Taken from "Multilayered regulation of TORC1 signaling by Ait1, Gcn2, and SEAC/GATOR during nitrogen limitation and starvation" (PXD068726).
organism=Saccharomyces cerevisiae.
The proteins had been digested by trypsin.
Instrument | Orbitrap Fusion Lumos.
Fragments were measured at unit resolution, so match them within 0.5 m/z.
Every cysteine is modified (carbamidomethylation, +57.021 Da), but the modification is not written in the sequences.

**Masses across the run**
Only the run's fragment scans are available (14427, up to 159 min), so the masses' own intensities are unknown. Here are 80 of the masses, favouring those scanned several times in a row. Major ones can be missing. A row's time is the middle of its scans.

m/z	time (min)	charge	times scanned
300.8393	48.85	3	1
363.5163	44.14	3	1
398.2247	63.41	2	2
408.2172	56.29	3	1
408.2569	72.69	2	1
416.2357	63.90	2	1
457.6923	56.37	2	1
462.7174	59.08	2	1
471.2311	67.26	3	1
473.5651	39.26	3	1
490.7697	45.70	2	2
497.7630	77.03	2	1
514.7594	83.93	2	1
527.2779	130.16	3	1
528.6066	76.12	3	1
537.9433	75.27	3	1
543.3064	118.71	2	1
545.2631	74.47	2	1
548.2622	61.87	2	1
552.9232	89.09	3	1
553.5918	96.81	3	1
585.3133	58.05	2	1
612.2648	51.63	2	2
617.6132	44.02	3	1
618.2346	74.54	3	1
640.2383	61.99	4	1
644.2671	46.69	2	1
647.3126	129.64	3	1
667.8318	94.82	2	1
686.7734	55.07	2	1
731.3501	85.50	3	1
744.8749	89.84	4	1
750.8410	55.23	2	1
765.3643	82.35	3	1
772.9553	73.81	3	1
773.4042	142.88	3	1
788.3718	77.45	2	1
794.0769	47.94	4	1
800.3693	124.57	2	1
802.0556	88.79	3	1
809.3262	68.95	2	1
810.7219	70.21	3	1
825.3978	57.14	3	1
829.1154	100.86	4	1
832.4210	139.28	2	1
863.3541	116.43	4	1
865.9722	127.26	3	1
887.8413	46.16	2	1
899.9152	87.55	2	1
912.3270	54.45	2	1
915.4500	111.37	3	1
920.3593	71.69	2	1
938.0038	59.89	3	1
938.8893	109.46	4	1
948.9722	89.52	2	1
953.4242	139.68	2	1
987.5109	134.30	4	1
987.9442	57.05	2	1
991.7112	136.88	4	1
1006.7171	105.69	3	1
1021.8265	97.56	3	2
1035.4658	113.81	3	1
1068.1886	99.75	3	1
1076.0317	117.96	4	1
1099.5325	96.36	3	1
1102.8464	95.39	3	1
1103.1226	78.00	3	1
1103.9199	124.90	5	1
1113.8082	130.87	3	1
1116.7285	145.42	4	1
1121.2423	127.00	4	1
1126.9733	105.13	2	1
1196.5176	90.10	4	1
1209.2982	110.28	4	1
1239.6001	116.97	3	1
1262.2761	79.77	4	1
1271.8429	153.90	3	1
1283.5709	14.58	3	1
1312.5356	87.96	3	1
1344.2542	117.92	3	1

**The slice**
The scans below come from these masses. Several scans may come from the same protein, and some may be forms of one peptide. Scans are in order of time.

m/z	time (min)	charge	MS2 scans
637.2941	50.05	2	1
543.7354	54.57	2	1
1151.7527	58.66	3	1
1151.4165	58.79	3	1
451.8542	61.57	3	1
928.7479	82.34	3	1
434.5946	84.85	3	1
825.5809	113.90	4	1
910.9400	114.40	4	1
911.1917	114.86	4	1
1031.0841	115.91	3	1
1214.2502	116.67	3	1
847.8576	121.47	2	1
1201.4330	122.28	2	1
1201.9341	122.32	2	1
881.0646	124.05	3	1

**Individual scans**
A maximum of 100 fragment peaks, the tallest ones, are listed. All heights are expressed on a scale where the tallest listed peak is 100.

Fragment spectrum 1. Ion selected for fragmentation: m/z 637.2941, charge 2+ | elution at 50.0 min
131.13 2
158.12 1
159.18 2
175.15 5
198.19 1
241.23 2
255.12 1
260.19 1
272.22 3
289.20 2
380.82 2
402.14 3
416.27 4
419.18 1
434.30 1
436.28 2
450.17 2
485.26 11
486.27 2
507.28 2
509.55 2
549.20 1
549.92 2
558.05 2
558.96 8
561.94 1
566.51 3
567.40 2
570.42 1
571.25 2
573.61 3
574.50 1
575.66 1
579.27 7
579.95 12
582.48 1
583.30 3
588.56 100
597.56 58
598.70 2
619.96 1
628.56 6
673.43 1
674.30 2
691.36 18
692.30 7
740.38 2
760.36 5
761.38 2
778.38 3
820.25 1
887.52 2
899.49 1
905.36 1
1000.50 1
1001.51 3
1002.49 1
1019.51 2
Suggested sequence: SATRS(ph)PSAFNR (near certain)
From: Trehalose synthase complex regulatory subunit TSL1 (TSL1, P38427)
Marked peaks:
131.13,a2
159.18,b2
175.15,y1
272.22,y2-17
416.27,b4
485.26,b5-98
486.27,b5-98 13C
507.28,y4
583.30,b5
588.56,precursor-98^2
691.36,y6
692.30,y6 13C
740.38,b8-98
760.36,y7-98
761.38,y7-98 13C
887.52,b9-98
1001.51,b10-98
1002.49,b10-98 13C

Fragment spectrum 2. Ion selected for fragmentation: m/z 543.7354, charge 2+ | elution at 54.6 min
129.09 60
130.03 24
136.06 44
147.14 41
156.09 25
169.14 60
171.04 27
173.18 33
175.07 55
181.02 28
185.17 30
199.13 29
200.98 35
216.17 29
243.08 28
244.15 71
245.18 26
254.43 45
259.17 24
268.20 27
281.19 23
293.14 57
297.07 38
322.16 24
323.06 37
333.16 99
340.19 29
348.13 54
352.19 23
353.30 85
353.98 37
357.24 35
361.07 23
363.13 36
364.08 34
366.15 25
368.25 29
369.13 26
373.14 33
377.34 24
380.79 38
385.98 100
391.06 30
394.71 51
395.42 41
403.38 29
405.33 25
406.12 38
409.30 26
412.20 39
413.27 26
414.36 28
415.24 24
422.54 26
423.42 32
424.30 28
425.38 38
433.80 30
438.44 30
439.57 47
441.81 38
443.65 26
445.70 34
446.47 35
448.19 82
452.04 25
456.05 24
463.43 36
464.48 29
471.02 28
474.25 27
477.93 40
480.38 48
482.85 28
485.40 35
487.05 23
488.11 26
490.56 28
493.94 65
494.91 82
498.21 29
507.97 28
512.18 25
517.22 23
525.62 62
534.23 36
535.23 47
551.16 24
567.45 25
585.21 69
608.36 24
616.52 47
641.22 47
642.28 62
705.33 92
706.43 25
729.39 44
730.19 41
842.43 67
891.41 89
Suggested sequence: LST(ph)PGAM(ox)GEK (very likely)
From: Protein HOL1 (HOL1, P53389)
Marked peaks:
129.09,y1-18
147.14,y1
173.18,a2
200.98,b2
259.17,y2-17
333.16,y3
353.30,y7^2
443.65,y8^2
480.38,y4
494.91,precursor-98^2
551.16,y5
608.36,y6
705.33,y7
706.43,y7 13C
842.43,b9-98

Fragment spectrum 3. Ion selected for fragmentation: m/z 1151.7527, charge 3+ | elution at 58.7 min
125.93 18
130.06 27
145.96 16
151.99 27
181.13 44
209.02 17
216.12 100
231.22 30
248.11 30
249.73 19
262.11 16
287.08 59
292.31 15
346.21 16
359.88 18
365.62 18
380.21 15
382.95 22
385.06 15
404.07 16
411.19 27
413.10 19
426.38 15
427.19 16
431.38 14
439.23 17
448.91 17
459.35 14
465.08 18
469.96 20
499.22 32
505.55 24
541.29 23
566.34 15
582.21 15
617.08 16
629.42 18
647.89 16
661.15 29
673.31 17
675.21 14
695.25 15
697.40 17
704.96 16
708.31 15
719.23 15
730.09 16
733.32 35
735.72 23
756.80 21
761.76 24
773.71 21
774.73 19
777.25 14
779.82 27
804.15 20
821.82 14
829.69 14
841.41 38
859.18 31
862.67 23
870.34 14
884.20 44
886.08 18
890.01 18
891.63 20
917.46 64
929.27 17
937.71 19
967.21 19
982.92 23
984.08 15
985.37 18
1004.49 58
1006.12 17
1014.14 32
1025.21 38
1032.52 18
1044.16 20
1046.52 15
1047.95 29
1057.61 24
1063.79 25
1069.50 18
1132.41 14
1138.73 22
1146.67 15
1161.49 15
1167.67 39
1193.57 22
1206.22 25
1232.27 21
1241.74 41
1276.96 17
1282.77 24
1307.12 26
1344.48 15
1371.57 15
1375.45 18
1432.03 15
Suggested sequence: SQADDEEGDGDRES(ph)DS(ph)DDDSYSPSNKNETK picked at isotope +1 (long shot); alternatively SQADDEEGDGDRES(ph)DSDDDS(ph)YSPSNKNETK picked at isotope +1 (long shot); alternatively SQADDEEGDGDRESDS(ph)DDDS(ph)YSPSNKNETK picked at isotope +1 (long shot); alternatively SQADDEEGDGDRESDSDDDS(ph)YS(ph)PSNKNETK picked at isotope +1 (long shot)
The site of the modification is ambiguous.
From: Sister chromatid cohesion protein PDS5 (PDS5, Q04264), if the peptide is right
Marked peaks, assuming the first:
130.06,y1-17
216.12,b2
248.11,y2
287.08,b3
459.35,y8^2
499.22,b5-18
733.32,y6
884.20,y15^2
917.46,y8
929.27,b9-18
1004.49,y9
1025.21,y17^2
1167.67,y19^2 or y10

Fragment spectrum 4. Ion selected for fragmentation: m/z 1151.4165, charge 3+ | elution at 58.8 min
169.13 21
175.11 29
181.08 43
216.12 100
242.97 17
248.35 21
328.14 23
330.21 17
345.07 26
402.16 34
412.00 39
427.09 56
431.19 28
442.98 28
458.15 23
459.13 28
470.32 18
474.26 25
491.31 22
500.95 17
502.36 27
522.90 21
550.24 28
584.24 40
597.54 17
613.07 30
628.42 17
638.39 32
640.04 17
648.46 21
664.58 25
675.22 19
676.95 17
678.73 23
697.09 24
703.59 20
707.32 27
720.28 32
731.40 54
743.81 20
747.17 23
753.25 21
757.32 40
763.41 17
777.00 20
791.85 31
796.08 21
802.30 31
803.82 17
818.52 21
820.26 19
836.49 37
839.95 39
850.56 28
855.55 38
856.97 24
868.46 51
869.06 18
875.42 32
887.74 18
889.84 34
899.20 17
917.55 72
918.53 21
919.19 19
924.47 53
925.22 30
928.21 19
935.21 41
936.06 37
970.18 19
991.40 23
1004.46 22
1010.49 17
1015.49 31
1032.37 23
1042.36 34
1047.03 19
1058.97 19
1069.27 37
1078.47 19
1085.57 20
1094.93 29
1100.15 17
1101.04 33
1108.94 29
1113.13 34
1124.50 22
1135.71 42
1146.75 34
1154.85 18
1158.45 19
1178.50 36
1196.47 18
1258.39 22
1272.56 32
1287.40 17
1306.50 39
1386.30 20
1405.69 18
Suggested sequence: S(ph)QADDEEGDGDRES(ph)DSDDDSYSPSNKNETK (long shot); alternatively S(ph)QADDEEGDGDRESDS(ph)DDDSYSPSNKNETK (long shot); alternatively SQADDEEGDGDRESDSDDDS(ph)YS(ph)PSNKNETK (long shot); alternatively SQADDEEGDGDRES(ph)DS(ph)DDDSYSPSNKNETK (long shot)
The site of the modification is ambiguous.
From: Sister chromatid cohesion protein PDS5 (PDS5, Q04264), if the peptide is right
Marked peaks, assuming the first:
248.35,y2
474.26,y4-17
491.31,y4
584.24,y10^2
757.32,b7-98
820.26,y7
917.55,y8
918.53,y8 13C
1004.46,y9
1042.36,b18^2
1069.27,b28^3
1078.47,y19-98^2
1100.15,b19^2

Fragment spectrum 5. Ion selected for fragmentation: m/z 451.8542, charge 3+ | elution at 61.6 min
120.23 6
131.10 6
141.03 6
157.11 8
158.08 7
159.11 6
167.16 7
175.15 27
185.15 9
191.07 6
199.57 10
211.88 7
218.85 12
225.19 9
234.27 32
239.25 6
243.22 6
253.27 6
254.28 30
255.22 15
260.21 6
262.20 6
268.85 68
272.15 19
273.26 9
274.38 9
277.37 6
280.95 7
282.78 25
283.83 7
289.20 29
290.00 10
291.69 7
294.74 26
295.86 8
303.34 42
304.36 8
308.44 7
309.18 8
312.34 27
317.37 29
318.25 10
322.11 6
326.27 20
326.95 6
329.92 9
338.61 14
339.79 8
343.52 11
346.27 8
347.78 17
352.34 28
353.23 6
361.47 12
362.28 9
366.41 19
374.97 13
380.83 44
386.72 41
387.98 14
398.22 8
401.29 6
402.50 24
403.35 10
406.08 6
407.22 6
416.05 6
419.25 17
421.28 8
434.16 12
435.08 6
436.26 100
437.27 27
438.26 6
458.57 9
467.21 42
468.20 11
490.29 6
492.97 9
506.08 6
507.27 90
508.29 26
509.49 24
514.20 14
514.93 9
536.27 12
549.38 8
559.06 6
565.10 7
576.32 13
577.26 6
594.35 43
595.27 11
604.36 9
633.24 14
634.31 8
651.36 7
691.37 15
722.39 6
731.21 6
Against scan 1, the neutral mass is about 79.97 Da heavier. The peaks in common include that scan's y1, y4 and y6.
Suggested sequence: S(ph)ATRS(ph)PSAFNR (toss-up); alternatively SAT(ph)RS(ph)PSAFNR (toss-up)
The site of the modification is ambiguous.
From: Trehalose synthase complex regulatory subunit TSL1 (TSL1, P38427)
Marked peaks, assuming the first:
141.03,b2-98
157.11,y1-18
175.15,y1
272.15,y2-17
289.20,y2
322.11,b3-18
346.27,y6^2
380.83,b6^2
398.22,b4-98
436.26,y3
437.27,y3 13C
490.29,y4-17
507.27,y4
508.29,y4 13C
594.35,y5
595.27,y5 13C
691.37,y6

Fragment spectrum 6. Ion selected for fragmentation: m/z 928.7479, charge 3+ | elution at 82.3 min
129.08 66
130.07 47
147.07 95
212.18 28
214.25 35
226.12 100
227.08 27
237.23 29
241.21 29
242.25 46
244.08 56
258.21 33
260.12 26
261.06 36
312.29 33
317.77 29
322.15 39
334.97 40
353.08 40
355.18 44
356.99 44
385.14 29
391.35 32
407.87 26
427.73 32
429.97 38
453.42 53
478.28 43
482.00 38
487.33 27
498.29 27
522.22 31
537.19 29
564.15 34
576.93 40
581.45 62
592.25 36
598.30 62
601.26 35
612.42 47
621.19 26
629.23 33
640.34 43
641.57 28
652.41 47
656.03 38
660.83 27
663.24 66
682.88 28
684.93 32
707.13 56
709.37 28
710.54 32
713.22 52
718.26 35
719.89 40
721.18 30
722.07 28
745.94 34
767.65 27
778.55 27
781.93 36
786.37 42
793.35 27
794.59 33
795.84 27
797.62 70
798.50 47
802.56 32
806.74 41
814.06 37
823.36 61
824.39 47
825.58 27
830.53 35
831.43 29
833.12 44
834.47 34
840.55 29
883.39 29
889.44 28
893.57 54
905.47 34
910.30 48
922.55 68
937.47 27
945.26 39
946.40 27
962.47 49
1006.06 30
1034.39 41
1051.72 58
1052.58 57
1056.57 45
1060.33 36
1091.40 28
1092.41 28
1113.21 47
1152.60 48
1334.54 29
Suggested sequence: KLNNQPQVETEANEES(ph)DDANSMIK (near certain)
From: Oxysterol-binding protein homolog 1 (SWH1, P35845)
Marked peaks:
129.08,y1-18
147.07,y1
214.25,a2
242.25,b2 or y2-18
260.12,y2
391.35,y3
478.28,y4
576.93,b10^2
592.25,y5
598.30,b5
663.24,y6
778.55,y7
823.36,b7
893.57,y8
922.55,b8
937.47,b16-18^2
962.47,y9-98
1060.33,y9
1091.40,y10-98
1152.60,b10
1334.54,y12-98 or b12-18

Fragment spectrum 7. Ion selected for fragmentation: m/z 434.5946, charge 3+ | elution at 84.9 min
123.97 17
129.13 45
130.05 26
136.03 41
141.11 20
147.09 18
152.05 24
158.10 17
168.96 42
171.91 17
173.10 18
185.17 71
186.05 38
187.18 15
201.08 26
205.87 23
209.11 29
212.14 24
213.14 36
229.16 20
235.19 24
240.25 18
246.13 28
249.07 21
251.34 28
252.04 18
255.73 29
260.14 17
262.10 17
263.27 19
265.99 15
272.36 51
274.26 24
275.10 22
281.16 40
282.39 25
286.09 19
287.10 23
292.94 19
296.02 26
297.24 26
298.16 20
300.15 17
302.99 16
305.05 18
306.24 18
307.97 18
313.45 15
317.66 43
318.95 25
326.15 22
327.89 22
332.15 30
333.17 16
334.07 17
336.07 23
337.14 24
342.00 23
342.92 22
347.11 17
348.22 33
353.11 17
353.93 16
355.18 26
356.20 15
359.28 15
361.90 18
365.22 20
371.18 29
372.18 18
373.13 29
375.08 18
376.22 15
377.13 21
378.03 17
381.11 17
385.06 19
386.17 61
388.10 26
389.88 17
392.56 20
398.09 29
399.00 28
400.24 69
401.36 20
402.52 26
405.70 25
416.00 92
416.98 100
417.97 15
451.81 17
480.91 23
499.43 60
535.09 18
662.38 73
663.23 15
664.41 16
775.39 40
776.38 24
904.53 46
Suggested sequence: GQLVELYVPRK (near certain)
From: Small ribosomal subunit protein eS21A (RPS21A, P0C0V8) (or a close relative)
Marked peaks:
129.13,y1-18
136.03,imm(Y)
147.09,y1
158.10,a2
281.16,b3-18
400.24,y3
401.36,y3 13C
451.81,b8^2
499.43,y4
662.38,y5
663.23,y5 13C
775.39,y6
776.38,y6 13C
904.53,y7

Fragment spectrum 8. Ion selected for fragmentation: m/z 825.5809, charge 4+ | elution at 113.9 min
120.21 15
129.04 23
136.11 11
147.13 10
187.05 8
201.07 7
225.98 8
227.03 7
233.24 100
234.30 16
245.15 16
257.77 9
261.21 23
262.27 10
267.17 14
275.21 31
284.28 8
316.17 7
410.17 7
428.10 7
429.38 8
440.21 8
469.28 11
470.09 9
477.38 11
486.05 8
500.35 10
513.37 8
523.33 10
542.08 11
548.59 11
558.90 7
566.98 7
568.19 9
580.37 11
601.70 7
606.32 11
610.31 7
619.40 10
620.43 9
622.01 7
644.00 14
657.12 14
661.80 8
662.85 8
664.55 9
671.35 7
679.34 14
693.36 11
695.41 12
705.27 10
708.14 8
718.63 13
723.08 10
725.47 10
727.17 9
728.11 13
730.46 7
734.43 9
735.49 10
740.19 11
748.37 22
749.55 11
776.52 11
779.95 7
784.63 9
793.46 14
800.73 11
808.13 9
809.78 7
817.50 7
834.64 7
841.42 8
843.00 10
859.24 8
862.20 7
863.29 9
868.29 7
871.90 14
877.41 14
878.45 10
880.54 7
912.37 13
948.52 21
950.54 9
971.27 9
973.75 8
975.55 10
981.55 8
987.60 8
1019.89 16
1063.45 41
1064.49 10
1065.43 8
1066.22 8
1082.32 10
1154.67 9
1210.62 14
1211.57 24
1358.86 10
Suggested sequence: FIEATKES(ph)DEDS(ph)DADEFFDAEEAASDKK (toss-up); alternatively FIEAT(ph)KES(ph)DEDSDADEFFDAEEAASDKK (long shot); alternatively FIEAT(ph)KESDEDS(ph)DADEFFDAEEAASDKK (long shot)
The site of the modification is ambiguous.
From: Oxysterol-binding protein homolog 1 (SWH1, P35845)
Marked peaks, assuming the first:
147.13,y1
233.24,a2
261.21,b2
275.21,y2
410.17,b7^2
477.38,y4
566.98,b10-98^2
619.40,y6
679.34,y12^2
730.46,y7-18
748.37,y7
749.55,y7 13C
877.41,y8
948.52,y9
1063.45,y10
1064.49,y10 13C
1210.62,y11

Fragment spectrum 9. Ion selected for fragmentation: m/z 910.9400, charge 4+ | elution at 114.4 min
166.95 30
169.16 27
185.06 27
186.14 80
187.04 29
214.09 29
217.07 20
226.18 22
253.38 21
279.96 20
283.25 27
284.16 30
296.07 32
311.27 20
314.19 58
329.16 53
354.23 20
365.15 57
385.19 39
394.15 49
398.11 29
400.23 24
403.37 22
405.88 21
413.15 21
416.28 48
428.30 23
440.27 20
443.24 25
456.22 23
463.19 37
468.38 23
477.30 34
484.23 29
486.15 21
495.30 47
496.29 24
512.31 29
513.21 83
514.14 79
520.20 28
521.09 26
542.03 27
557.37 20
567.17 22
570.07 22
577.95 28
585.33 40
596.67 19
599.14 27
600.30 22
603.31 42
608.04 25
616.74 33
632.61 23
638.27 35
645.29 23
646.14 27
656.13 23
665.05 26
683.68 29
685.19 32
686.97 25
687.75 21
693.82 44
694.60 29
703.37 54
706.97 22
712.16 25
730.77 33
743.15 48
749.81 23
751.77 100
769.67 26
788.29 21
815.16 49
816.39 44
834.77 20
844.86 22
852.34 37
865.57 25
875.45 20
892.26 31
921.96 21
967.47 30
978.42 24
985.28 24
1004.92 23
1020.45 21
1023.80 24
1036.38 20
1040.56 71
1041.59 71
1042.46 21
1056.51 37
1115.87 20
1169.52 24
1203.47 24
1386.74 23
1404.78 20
Suggested sequence: NVDAPVTADTPPAQTFTPSEVPPST(ph)PQQSSPPTAK (likely); alternatively NVDAPVTADTPPAQTFTPSEVPPS(ph)TPQQSSPPTAK (long shot)
The site of the modification is ambiguous.
From: Suppressor of yeast profilin deletion (SYP1, P25623), if the peptide is right
Marked peaks, assuming the first:
186.14,a2
214.09,b2
329.16,b3
400.23,b4
416.28,y4
513.21,y5
600.30,y6
967.47,b10-17
1020.45,b20^2
1040.56,y10
1404.78,y14-98 or b27-18^2

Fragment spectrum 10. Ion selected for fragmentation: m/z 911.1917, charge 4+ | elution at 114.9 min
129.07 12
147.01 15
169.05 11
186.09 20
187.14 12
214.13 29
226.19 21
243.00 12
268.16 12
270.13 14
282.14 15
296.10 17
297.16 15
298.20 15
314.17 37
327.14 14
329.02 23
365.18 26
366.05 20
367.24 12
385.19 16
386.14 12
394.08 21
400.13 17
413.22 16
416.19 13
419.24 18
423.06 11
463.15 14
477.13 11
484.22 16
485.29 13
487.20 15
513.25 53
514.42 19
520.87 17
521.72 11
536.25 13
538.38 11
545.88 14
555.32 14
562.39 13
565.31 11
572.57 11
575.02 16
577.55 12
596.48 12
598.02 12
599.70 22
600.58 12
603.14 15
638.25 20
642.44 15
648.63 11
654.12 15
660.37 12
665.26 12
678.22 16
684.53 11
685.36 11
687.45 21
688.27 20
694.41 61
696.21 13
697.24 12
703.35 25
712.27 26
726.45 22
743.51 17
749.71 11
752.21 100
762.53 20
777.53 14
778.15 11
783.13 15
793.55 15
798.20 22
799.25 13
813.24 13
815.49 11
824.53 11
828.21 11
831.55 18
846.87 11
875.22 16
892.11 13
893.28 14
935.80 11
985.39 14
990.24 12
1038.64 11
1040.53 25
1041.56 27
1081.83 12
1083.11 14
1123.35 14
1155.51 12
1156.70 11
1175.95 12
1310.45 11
Suggested sequence: NVDAPVTADTPPAQTFTPSEVPPST(ph)PQQSSPPTAK picked at isotope +1 (likely); alternatively NVDAPVTADT(ph)PPAQTFTPSEVPPSTPQQSSPPTAK picked at isotope +1 (long shot); alternatively NVDAPVTADTPPAQTFTPSEVPPS(ph)TPQQSSPPTAK picked at isotope +1 (long shot)
The site of the modification is ambiguous.
From: Suppressor of yeast profilin deletion (SYP1, P25623)
Marked peaks, assuming the first:
129.07,y1-18
147.01,y1
186.09,a2
214.13,b2
400.13,b4
416.19,y4
513.25,y5
514.42,y5 13C
687.45,y7
752.21,y14^2 or y15-98^2
815.49,y8
1040.53,y10

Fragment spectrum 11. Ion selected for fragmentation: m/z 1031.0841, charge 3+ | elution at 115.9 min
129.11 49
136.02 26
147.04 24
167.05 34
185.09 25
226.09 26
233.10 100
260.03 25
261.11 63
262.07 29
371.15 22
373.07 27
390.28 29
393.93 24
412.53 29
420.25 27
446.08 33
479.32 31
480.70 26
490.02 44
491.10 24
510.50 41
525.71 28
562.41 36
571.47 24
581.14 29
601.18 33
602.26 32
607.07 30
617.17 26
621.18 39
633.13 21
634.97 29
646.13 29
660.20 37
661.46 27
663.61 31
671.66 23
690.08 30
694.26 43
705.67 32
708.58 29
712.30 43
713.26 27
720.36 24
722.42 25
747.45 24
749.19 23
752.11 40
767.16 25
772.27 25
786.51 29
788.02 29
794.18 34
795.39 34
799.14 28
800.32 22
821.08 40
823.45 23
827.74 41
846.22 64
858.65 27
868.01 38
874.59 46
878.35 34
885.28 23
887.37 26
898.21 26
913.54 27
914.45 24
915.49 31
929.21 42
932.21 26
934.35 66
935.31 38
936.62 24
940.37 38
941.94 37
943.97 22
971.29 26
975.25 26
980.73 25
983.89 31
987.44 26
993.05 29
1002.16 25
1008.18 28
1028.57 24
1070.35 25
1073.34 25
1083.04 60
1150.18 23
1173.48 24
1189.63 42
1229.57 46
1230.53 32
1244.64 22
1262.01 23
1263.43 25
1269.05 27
Suggested sequence: FIEATKES(ph)DEDSDADEFFDAEEAASDK (toss-up); alternatively FIEATKESDEDS(ph)DADEFFDAEEAASDK (long shot); alternatively FIEAT(ph)KESDEDSDADEFFDAEEAASDK (long shot)
The site of the modification is ambiguous.
From: Oxysterol-binding protein homolog 1 (SWH1, P35845)
Marked peaks, assuming the first:
129.11,y1-18
147.04,y1
233.10,a2
261.11,b2
390.28,b3
420.25,y4
562.41,b5
749.19,y7
932.21,b16^2
1229.57,y11

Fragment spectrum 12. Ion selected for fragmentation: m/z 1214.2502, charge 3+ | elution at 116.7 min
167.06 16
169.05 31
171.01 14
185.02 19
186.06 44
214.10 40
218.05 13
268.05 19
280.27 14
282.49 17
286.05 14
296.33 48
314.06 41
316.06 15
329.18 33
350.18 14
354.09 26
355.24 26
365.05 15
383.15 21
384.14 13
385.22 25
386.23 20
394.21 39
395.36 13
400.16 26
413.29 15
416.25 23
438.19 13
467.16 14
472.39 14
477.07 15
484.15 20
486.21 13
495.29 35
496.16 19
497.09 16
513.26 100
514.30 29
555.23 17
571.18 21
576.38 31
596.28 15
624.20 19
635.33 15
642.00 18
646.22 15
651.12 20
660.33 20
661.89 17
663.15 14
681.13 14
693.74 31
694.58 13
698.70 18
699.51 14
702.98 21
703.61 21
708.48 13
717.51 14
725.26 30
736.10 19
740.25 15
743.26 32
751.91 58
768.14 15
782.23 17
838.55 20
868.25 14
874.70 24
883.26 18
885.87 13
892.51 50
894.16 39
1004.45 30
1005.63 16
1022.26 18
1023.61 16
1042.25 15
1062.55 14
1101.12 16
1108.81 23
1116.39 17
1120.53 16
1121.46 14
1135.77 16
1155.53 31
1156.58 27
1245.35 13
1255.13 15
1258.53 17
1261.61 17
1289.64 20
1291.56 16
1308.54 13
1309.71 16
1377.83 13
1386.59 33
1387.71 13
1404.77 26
Suggested sequence: NVDAPVTADTPPAQTFTPSEVPPSTPQQSS(ph)PPTAK (likely); alternatively NVDAPVTADTPPAQTFTPSEVPPSTPQQS(ph)SPPTAK (long shot)
The site of the modification is ambiguous.
From: Suppressor of yeast profilin deletion (SYP1, P25623)
Marked peaks, assuming the first:
186.06,a2
214.10,b2
218.05,y2
329.18,b3
383.15,b4-17
400.16,b4
416.25,y4
513.26,y5
514.30,y5 13C
596.28,b6
751.91,y14^2
883.26,b9
1023.61,y9
1120.53,y10
1291.56,y12-17
1308.54,y12
1309.71,b26^2
1377.83,b14
1404.77,y14-98

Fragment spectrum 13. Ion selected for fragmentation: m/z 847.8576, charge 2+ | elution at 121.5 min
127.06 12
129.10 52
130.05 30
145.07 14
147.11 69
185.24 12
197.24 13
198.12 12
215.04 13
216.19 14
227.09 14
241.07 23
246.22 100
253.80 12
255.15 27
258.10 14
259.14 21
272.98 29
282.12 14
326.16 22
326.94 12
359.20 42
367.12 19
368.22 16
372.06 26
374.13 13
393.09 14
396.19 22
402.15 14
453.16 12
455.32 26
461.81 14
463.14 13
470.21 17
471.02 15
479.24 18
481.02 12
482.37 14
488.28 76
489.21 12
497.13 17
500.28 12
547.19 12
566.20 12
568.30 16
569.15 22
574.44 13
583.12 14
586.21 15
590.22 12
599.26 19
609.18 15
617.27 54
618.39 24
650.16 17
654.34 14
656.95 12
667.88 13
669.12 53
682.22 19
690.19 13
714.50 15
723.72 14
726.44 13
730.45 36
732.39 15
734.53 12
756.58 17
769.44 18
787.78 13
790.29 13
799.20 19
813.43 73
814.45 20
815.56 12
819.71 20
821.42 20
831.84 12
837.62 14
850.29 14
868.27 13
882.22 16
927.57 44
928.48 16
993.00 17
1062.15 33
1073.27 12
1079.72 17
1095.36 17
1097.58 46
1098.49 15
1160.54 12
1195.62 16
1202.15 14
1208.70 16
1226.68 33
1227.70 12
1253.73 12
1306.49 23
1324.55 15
Suggested sequence: GSQES(ph)T(ph)NTLEEIVK (likely); alternatively GSQES(ph)TNT(ph)LEEIVK (long shot); alternatively GSQEST(ph)NT(ph)LEEIVK (long shot)
The site of the modification is ambiguous.
From: Oxysterol-binding protein homolog 1 (SWH1, P35845)
Marked peaks, assuming the first:
127.06,b2-18
129.10,y1-18
145.07,b2
147.11,y1
246.22,y2
255.15,b3-18
272.98,b3
359.20,y3
374.13,a4
402.15,b4
488.28,y4
489.21,y4 13C
569.15,b5
617.27,y5
618.39,y5 13C
730.45,y6
1195.62,y10-98
1324.55,y11-98

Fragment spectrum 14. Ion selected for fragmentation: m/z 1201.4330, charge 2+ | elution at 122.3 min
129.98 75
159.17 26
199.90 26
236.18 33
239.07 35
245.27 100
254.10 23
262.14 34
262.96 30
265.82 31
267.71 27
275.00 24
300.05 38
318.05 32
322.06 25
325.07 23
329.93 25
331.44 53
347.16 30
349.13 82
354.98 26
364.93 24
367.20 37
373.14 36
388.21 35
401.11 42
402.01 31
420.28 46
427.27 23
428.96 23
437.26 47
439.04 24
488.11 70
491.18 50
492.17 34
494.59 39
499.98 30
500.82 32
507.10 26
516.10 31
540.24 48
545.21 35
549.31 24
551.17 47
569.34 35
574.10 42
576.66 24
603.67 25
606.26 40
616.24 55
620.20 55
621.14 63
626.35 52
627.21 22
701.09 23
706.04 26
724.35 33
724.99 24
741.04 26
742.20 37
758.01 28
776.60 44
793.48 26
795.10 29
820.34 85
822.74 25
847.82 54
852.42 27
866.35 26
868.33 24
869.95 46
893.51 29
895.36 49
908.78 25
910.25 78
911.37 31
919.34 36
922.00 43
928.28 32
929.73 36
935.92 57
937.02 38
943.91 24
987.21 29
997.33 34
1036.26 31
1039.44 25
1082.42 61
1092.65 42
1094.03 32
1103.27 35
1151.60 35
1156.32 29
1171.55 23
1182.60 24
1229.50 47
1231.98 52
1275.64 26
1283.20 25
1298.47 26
Suggested sequence: ES(ph)DEDSDADEFFDAEEAASDK (likely); alternatively ESDEDS(ph)DADEFFDAEEAASDK (long shot)
The site of the modification is ambiguous.
From: Oxysterol-binding protein homolog 1 (SWH1, P35845)
Marked peaks, assuming the first:
262.14,y2
349.13,y3
420.28,y4
491.18,y5
620.20,y6
820.34,y8
1082.42,y10
1229.50,y11

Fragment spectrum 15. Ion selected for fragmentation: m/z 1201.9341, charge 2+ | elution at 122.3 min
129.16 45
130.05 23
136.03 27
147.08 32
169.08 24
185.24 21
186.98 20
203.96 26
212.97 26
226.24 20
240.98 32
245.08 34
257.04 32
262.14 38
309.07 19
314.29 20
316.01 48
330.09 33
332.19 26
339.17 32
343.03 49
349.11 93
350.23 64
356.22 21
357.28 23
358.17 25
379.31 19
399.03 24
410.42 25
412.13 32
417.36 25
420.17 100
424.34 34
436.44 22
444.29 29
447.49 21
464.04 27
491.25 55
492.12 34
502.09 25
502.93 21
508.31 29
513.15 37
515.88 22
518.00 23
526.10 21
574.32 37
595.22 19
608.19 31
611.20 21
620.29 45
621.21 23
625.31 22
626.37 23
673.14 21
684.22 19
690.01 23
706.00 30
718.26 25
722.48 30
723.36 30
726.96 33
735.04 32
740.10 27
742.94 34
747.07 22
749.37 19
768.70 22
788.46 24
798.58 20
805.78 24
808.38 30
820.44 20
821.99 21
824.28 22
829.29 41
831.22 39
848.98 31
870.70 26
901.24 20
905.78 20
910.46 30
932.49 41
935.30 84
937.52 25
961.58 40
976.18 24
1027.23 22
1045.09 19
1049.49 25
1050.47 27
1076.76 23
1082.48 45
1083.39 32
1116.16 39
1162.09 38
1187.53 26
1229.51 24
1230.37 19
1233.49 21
Suggested sequence: ES(ph)DEDSDADEFFDAEEAASDK picked at isotope +1 (likely); alternatively ESDEDS(ph)DADEFFDAEEAASDK picked at isotope +1 (long shot)
The site of the modification is ambiguous.
From: Oxysterol-binding protein homolog 1 (SWH1, P35845)
Marked peaks, assuming the first:
129.16,y1-18
147.08,y1
262.14,y2
349.11,y3
412.13,b3
420.17,y4
491.25,y5
513.15,a4
620.29,y6
621.21,y6 13C
749.37,y7
820.44,y8
831.22,b8-98
901.24,a8
935.30,y9
1082.48,y10
1083.39,y10 13C
1229.51,y11
1230.37,y11 13C

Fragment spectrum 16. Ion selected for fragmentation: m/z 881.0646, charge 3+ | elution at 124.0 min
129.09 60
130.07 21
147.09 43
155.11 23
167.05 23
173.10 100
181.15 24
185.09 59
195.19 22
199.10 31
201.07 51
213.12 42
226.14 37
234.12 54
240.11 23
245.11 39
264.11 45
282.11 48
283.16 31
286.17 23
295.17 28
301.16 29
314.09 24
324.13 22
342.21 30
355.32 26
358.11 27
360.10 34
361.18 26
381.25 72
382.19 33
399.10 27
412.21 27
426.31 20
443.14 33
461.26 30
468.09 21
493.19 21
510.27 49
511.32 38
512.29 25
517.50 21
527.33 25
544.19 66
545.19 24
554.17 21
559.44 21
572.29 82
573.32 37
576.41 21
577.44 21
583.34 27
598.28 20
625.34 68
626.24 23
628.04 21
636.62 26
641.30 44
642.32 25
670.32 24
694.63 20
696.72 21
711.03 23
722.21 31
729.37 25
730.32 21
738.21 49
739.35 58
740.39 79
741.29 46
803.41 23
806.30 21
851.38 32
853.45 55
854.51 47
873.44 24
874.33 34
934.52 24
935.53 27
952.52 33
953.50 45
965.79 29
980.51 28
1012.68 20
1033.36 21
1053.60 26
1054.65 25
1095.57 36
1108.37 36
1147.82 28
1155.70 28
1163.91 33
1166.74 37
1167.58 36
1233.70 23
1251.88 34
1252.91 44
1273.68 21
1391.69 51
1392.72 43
Suggested sequence: AEQGDLDS(ph)PKEPQADELLDEFSK (near certain)
From: SAGA complex/NuA4 acetyltransferase complex subunit TRA1 (TRA1, P38811)
Marked peaks:
129.09,y1-18
147.09,y1
173.10,a2
201.07,b2
234.12,y2
301.16,a3
381.25,y3
426.31,y7^2
493.19,y4-17
510.27,y4
625.34,y5
626.24,y5 13C
696.72,y12^2
729.37,b7 or b13-18^2
738.21,b13^2 or y6
851.38,y7
873.44,y15^2
952.52,b17^2
980.51,y8
1095.57,y9
1155.70,b21-98^2
1166.74,y10
1391.69,y12
1392.72,y12 13C

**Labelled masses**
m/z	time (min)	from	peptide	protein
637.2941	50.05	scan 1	SATRS(ph)PSAFNR	TSL1
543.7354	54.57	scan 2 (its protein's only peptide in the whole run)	LST(ph)PGAM(ox)GEK	HOL1 (rests on one peptide)
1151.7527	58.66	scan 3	SQADDEEGDGDRES(ph)DS(ph)DDDSYSPSNKNETK picked at isotope +1 (only a guess)	PDS5, if the peptide is right
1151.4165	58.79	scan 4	S(ph)QADDEEGDGDRES(ph)DSDDDSYSPSNKNETK (only a guess)	PDS5, if the peptide is right
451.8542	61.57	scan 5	S(ph)ATRS(ph)PSAFNR (site uncertain)	TSL1
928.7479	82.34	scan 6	KLNNQPQVETEANEES(ph)DDANSMIK	SWH1
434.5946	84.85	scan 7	GQLVELYVPRK	RPS21A (or a close relative)
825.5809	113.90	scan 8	FIEATKES(ph)DEDS(ph)DADEFFDAEEAASDKK (site uncertain)	SWH1
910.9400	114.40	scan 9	NVDAPVTADTPPAQTFTPSEVPPST(ph)PQQSSPPTAK (uncertain)	SYP1, if the peptide is right
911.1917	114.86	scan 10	NVDAPVTADTPPAQTFTPSEVPPST(ph)PQQSSPPTAK picked at isotope +1 (site uncertain)	SYP1
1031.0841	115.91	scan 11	FIEATKES(ph)DEDSDADEFFDAEEAASDK (site uncertain)	SWH1
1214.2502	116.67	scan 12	NVDAPVTADTPPAQTFTPSEVPPSTPQQSS(ph)PPTAK (site uncertain)	SYP1
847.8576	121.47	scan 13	GSQES(ph)T(ph)NTLEEIVK (site uncertain)	SWH1
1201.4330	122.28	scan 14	ES(ph)DEDSDADEFFDAEEAASDK (site uncertain)	SWH1
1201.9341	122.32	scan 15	ES(ph)DEDSDADEFFDAEEAASDK picked at isotope +1 (site uncertain)	SWH1
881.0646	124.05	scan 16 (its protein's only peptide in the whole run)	AEQGDLDS(ph)PKEPQADELLDEFSK	TRA1 (rests on one peptide)

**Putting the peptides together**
- Scans 6, 8, 11, 13, 14 and 15: 5 peptides of Oxysterol-binding protein homolog 1 (SWH1, P35845). These scans cover residues 663-728 of its 1188 residues.